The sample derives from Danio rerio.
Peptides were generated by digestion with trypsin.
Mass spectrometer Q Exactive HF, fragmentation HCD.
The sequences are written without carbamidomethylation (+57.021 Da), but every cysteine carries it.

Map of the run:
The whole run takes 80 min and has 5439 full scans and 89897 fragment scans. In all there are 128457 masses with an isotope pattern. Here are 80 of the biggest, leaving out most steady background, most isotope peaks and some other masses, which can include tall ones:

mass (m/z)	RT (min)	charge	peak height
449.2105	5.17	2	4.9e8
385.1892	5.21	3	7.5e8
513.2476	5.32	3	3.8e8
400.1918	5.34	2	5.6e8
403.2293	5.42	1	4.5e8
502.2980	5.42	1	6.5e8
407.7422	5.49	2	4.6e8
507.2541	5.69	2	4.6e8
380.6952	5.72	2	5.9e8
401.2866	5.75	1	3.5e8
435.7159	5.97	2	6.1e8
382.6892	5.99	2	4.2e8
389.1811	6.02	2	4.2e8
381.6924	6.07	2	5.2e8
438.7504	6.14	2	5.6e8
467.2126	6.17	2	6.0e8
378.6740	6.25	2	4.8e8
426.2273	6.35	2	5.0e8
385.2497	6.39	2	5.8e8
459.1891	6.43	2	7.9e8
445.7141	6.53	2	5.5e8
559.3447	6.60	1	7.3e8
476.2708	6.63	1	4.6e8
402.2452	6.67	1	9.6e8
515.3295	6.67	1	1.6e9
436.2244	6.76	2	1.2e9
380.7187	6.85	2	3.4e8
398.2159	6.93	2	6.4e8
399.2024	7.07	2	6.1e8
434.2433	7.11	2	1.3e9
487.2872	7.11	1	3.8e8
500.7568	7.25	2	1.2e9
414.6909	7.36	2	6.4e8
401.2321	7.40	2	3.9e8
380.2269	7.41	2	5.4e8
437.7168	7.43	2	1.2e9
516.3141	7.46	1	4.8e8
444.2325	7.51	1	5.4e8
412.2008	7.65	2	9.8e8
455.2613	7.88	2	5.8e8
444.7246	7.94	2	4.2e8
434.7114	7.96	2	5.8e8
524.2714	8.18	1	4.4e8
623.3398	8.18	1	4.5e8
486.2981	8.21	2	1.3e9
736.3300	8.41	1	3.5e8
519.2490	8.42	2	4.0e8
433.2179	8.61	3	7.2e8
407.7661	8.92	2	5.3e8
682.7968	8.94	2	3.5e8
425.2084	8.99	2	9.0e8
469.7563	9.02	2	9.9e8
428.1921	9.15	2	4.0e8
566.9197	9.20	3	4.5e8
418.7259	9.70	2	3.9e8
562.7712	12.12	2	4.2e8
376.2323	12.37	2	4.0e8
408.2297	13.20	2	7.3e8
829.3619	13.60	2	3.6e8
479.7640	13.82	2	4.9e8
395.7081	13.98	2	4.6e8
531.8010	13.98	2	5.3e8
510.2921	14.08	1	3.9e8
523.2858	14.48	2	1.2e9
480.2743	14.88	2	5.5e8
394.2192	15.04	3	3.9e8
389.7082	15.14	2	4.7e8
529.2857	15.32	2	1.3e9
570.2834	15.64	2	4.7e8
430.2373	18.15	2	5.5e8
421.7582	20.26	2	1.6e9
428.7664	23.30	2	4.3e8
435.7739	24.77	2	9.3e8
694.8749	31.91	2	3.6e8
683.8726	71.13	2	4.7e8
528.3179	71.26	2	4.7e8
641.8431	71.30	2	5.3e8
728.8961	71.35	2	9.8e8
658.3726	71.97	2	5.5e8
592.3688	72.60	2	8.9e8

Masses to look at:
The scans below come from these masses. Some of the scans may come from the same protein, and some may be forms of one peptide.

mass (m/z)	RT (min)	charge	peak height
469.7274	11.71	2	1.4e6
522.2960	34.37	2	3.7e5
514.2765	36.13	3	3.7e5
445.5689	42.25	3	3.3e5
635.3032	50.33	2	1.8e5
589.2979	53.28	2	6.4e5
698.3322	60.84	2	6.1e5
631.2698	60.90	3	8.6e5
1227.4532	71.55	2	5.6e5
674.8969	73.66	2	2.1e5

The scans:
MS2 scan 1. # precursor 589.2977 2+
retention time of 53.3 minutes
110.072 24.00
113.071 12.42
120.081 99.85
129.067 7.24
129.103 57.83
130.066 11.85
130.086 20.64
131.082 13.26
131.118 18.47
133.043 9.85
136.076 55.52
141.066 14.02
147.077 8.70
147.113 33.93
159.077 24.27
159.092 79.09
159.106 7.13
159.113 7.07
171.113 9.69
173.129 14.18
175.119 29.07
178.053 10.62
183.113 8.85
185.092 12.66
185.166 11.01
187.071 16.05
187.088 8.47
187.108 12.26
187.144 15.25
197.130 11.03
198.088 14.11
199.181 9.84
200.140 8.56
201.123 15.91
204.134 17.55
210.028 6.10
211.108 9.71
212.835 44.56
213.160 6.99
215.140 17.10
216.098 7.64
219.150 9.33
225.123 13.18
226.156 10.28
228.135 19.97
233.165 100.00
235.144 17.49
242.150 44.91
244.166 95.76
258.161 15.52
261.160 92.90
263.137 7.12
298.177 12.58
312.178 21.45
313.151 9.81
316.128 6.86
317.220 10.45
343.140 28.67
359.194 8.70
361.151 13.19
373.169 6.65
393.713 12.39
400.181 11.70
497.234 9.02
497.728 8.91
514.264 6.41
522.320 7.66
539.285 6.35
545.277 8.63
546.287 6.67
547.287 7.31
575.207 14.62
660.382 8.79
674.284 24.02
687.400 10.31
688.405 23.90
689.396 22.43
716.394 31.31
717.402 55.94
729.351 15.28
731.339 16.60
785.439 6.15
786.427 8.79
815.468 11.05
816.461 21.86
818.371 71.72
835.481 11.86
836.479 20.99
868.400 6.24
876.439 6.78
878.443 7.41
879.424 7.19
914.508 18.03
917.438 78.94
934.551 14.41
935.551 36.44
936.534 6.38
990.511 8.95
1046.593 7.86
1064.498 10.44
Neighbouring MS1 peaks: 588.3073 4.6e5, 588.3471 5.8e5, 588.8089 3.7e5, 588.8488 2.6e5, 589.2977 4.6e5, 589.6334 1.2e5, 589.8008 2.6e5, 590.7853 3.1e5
Ion assignments:
147.113 → y1
244.166 → y2
359.194 → y3
545.277 → y4
731.339 → y6
818.371 → y7
917.438 → y8
1064.498 → y9
261.160 → b2
129.103 → y1-H2O
130.086 → y1-NH3
226.156 → y2-H2O
233.165 → a2
120.081 → immonium F
159.092 → immonium W
Candidates, best first:
* LFVSGEWDPK, almost certain, 99%
Protein: Arachidonate--CoA ligase (slc27a4, Q567D7)
Probable second peptide in the scan: SSWVGLNDIGK (2+, m/z 588.31): y2 204.134, y3 317.220, b3 361.151, y5 546.287, y7 716.394, y8 815.468

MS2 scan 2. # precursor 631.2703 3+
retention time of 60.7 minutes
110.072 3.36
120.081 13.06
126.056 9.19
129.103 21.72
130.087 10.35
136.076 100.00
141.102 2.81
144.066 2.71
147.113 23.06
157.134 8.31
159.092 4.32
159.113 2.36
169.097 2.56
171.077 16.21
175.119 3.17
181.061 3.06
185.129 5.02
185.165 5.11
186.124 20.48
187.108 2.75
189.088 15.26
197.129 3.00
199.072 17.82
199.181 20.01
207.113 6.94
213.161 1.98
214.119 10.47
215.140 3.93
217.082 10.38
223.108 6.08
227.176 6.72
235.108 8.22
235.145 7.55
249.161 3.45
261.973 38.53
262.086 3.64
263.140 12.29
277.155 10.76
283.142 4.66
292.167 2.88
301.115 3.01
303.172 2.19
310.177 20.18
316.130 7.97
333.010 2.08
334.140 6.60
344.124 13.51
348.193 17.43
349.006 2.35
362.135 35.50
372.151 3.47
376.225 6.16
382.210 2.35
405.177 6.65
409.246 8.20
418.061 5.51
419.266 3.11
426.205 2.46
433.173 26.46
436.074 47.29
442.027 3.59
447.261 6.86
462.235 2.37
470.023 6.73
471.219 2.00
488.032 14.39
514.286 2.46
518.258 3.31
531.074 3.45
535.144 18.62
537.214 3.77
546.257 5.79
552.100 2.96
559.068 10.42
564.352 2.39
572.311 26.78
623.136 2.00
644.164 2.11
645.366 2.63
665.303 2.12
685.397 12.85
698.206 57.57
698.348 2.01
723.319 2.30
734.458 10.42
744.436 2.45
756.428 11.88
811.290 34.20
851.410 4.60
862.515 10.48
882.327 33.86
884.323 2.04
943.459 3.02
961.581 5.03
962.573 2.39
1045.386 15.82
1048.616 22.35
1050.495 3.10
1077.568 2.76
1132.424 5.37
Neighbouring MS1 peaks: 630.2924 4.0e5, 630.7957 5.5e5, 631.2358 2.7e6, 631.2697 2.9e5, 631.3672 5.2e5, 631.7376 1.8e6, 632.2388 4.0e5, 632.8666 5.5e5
Ion assignments: none made
Candidates, best first: unknown

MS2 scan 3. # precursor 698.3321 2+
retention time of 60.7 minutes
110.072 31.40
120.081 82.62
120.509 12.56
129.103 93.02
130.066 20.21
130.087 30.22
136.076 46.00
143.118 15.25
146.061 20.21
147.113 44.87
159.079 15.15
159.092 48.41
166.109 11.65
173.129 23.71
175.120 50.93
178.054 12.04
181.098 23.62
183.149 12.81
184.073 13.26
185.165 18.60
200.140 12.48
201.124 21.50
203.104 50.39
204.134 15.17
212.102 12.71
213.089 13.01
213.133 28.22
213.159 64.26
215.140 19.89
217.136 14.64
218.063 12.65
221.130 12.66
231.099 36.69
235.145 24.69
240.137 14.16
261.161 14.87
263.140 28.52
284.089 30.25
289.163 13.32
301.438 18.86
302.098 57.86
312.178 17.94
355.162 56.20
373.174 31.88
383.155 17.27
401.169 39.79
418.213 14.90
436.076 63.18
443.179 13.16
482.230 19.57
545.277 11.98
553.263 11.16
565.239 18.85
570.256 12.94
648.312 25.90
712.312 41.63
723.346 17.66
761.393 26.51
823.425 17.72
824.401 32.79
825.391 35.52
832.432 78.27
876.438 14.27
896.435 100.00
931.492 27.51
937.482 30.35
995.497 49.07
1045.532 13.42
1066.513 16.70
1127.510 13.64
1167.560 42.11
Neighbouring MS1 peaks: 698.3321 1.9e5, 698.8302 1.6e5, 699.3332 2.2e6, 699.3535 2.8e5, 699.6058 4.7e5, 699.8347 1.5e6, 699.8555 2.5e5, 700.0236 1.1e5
Ion assignments:
175.120 → y1
289.163 → y2
418.213 → y3
565.239 → y4
712.312 → y5
825.391 → y6
896.435 → y7
995.497 → y8
302.098 → b3
401.169 → b4
648.312 → y5-CH4SO
761.393 → y6-CH4SO
832.432 → y7-CH4SO
284.089 → b3-H2O
383.155 → b4-H2O
482.230 → b5-H2O
553.263 → b6-H2O
159.079 → a2
373.174 → a4
120.081 → immonium F
Candidates, best first:
* EGDVVALFM[Oxidation]ENR, almost certain, 99%
Protein: Arachidonate--CoA ligase (slc27a4, Q567D7)

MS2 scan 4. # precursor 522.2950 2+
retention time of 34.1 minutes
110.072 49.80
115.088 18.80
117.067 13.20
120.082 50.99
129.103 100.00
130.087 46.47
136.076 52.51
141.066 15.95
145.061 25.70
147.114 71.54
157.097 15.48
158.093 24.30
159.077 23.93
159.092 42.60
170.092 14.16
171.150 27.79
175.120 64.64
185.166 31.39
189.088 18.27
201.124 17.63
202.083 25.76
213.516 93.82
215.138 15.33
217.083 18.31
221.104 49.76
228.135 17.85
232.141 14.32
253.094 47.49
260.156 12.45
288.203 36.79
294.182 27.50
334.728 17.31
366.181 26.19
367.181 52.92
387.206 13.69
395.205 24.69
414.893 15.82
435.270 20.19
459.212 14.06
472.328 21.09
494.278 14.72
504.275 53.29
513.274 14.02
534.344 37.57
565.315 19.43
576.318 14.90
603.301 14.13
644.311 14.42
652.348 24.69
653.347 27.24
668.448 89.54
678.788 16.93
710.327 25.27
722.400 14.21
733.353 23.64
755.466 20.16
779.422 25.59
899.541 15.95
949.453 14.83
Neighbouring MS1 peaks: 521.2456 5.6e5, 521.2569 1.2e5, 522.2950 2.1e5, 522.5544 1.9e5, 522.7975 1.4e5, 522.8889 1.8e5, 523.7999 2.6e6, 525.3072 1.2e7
Ion assignments: none made
Candidates, best first: unidentified

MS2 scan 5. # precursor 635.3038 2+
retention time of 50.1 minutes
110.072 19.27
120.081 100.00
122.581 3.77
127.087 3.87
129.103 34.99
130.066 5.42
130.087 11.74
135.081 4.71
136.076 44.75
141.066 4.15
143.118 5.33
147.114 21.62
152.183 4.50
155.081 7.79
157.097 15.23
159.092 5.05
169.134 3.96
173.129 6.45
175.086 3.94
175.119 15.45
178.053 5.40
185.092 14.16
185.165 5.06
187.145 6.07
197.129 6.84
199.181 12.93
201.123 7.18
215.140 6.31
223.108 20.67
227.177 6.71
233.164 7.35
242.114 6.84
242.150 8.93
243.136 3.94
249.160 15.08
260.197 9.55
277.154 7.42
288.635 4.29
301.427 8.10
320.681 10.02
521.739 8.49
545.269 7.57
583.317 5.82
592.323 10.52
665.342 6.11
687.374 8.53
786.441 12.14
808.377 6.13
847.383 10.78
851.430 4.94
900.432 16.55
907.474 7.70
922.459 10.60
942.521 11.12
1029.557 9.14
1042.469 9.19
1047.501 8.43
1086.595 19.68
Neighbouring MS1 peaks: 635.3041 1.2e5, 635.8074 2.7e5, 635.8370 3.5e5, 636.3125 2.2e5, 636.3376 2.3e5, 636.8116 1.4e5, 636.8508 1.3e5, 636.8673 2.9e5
Ion assignments: none made
Candidates, best first: no peptide assigned

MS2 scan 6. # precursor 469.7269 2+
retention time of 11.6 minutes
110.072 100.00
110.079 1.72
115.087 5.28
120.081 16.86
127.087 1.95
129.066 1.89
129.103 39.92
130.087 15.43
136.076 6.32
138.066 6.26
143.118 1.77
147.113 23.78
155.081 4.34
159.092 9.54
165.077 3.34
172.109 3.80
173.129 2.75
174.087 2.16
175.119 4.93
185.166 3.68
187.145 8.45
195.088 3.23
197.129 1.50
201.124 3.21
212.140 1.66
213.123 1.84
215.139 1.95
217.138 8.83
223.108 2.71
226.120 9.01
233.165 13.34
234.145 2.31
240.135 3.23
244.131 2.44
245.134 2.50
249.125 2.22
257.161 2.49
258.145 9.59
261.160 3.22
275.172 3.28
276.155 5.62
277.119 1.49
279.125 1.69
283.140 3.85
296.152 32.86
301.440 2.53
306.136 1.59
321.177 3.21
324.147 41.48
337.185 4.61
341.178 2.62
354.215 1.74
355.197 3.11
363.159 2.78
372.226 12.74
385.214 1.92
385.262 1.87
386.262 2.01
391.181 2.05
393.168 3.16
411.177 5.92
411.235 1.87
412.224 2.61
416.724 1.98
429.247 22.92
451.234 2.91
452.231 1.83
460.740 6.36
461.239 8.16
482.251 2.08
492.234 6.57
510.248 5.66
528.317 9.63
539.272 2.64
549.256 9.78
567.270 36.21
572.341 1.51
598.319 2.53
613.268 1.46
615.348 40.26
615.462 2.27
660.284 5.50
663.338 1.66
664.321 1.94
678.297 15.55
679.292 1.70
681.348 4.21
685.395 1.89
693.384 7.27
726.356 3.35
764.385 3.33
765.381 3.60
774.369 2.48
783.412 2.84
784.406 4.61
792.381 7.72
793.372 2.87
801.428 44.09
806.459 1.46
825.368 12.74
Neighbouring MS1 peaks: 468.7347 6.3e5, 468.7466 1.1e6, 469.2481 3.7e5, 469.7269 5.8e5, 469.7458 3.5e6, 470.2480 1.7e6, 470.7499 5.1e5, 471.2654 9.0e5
Ion assignments:
147.113 → y1
276.155 → y2
391.181 → y3
492.234 → y4
549.256 → y5
678.297 → y6
825.368 → y7
261.160 → b2
129.103 → y1-H2O
130.087 → y1-NH3
258.145 → y2-H2O
660.284 → y6-H2O
233.165 → a2
120.081 → immonium F
Candidates, best first:
* IFEGTDEK, almost certain, 99%
Protein: Arachidonate--CoA ligase (slc27a4, Q567D7)

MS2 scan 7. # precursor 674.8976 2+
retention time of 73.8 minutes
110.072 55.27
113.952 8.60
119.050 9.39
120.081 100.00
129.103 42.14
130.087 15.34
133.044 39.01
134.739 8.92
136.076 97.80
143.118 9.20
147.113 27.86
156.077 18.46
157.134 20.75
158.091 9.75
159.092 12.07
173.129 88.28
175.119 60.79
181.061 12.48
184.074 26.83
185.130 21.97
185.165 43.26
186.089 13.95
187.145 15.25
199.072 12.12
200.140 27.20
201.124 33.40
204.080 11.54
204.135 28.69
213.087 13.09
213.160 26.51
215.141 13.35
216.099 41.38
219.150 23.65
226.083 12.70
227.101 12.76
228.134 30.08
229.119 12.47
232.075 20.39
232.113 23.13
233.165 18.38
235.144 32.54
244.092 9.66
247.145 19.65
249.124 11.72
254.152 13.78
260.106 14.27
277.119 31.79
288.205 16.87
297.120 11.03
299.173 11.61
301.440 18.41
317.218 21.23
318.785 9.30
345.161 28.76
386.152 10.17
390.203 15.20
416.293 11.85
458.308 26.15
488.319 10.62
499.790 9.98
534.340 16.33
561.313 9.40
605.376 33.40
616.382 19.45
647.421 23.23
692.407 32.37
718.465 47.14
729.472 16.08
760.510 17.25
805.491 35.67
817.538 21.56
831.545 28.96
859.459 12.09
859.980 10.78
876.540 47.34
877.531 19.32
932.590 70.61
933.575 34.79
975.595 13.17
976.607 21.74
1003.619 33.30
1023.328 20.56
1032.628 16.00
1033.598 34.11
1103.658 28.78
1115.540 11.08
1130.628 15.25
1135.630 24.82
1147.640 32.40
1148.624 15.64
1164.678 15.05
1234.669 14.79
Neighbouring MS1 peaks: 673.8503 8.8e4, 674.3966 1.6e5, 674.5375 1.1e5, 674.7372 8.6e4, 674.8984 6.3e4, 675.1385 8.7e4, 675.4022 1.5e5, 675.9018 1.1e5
Ion assignments:
175.119 → y1
288.205 → y2
534.340 → y4
647.421 → y5
760.510 → y6
831.545 → y7
932.590 → y8
1003.619 → y9
185.130 → b2
345.161 → b3
158.091 → y1-NH3
157.134 → a2
120.081 → immonium F
133.044 → immonium C(cam)
Candidates, best first:
* LACATALLFVLR with an M+1 precursor, almost certain, 99%
Protein: Arachidonate--CoA ligase (slc27a4, Q567D7)

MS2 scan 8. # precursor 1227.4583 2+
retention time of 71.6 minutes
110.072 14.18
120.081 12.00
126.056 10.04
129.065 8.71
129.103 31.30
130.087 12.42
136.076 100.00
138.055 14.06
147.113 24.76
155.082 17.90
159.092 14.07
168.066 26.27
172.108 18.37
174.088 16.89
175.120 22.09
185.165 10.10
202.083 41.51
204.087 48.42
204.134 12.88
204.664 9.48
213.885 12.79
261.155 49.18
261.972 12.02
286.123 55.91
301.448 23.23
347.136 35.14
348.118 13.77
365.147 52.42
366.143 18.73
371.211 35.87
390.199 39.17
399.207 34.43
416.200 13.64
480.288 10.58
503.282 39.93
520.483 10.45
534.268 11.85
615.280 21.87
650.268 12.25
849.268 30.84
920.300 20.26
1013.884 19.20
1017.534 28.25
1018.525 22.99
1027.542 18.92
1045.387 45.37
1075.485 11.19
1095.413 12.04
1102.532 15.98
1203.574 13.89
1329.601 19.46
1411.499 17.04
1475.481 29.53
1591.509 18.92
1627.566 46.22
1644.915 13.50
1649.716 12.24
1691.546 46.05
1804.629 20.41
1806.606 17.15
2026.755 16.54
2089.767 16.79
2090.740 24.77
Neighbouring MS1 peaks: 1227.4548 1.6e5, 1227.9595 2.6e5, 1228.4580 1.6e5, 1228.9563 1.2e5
Ion assignments: none made
Candidates, best first: no reliable match

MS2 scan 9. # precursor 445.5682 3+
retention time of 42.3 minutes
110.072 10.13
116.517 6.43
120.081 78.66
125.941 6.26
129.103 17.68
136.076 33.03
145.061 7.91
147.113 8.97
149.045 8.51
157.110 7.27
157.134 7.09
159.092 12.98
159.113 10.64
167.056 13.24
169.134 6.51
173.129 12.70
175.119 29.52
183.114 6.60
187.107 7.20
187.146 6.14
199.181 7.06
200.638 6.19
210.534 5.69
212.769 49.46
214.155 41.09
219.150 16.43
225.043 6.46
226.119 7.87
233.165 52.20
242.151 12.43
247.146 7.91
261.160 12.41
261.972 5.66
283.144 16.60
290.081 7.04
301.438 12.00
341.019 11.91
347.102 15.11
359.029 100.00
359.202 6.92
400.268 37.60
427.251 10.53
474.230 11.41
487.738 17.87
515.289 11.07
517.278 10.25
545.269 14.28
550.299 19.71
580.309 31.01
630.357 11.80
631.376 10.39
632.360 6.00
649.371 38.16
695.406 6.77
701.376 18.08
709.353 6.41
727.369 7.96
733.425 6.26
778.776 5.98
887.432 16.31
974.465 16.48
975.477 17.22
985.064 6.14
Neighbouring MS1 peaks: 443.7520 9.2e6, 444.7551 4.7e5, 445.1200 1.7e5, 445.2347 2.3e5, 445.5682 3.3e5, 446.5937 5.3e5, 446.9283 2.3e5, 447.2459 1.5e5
Ion assignments:
175.119 → y1
400.268 → y3
200.638 → y3²⁺
515.289 → y4
701.376 → y5
887.432 → y7
974.465 → y8
487.738 → y8²⁺
261.160 → b2
157.110 → y1-H2O
233.165 → a2
120.081 → immonium F
159.092 → immonium W
975.477 → y8 13C
Candidates, best first:
* LFVSGEWDPKR with an M+1 precursor, almost certain, 99%
Protein: Arachidonate--CoA ligase (slc27a4, Q567D7)

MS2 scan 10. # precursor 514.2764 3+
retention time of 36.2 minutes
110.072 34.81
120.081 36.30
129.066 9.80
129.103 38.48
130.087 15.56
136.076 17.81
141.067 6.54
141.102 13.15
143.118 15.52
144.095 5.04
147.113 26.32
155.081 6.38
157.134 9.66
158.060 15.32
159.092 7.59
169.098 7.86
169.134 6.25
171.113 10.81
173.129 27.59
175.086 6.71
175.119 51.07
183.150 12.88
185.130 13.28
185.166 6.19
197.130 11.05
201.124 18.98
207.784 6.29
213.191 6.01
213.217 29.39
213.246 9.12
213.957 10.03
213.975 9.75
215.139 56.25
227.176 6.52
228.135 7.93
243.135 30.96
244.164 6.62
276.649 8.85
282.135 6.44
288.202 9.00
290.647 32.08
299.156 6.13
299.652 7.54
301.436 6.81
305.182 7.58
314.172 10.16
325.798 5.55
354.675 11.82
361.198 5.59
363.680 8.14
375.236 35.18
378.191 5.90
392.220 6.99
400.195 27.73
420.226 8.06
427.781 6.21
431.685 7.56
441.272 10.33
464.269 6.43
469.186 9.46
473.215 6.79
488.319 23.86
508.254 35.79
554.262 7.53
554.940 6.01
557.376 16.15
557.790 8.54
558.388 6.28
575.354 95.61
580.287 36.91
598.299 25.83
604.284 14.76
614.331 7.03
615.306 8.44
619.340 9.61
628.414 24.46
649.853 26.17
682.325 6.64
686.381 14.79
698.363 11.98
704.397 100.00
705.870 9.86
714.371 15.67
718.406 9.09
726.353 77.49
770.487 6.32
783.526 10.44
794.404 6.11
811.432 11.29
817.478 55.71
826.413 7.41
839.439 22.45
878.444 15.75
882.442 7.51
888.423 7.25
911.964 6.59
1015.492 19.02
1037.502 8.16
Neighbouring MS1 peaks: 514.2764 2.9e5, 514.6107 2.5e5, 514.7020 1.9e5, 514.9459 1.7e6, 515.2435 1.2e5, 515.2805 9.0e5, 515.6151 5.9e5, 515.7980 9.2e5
Ion assignments:
147.113 → y1
305.182 → y3
392.220 → y4
619.340 → y6
718.406 → y7
878.444 → y8
1015.492 → y9
508.254 → y9²⁺
557.790 → y10²⁺
614.331 → y11²⁺
649.853 → y12²⁺
714.371 → y13²⁺
243.135 → b2
314.172 → b3
129.103 → y1-H2O
130.087 → y1-NH3
201.124 → y2-NH3
215.139 → a2
110.072 → immonium H
Candidates, best first:
* LEALVHCVNISSAK, almost certain, 99%
Protein: Arachidonate--CoA ligase (slc27a4, Q567D7)
Probable second peptide in the scan: NREPTQLESLSIR (3+, m/z 514.95): y1 175.119, y2 288.202, y3 375.236, b3 400.195, y4 488.319, y5 575.354, b5 598.299, y6 704.397, b6 726.353, y7 817.478, b7 839.439

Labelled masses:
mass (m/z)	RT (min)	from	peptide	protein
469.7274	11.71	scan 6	IFEGTDEK	slc27a4
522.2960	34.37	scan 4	unassigned	-
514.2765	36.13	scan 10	LEALVHCVNISSAK	slc27a4
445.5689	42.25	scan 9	LFVSGEWDPKR with an M+1 precursor	slc27a4
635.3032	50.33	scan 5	unassigned	-
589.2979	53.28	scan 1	LFVSGEWDPK	slc27a4
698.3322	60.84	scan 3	EGDVVALFM[Oxidation]ENR	slc27a4
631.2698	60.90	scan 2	unassigned	-
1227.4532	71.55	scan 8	unassigned	-
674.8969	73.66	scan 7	LACATALLFVLR with an M+1 precursor	slc27a4

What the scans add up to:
- Scans 1, 3, 6, 7, 9 and 10: 6 peptides of Arachidonate--CoA ligase (slc27a4, Q567D7). These scans cover residues 4-15, 94-101, 125-136, 162-175 and 200-210 of its 643 residues.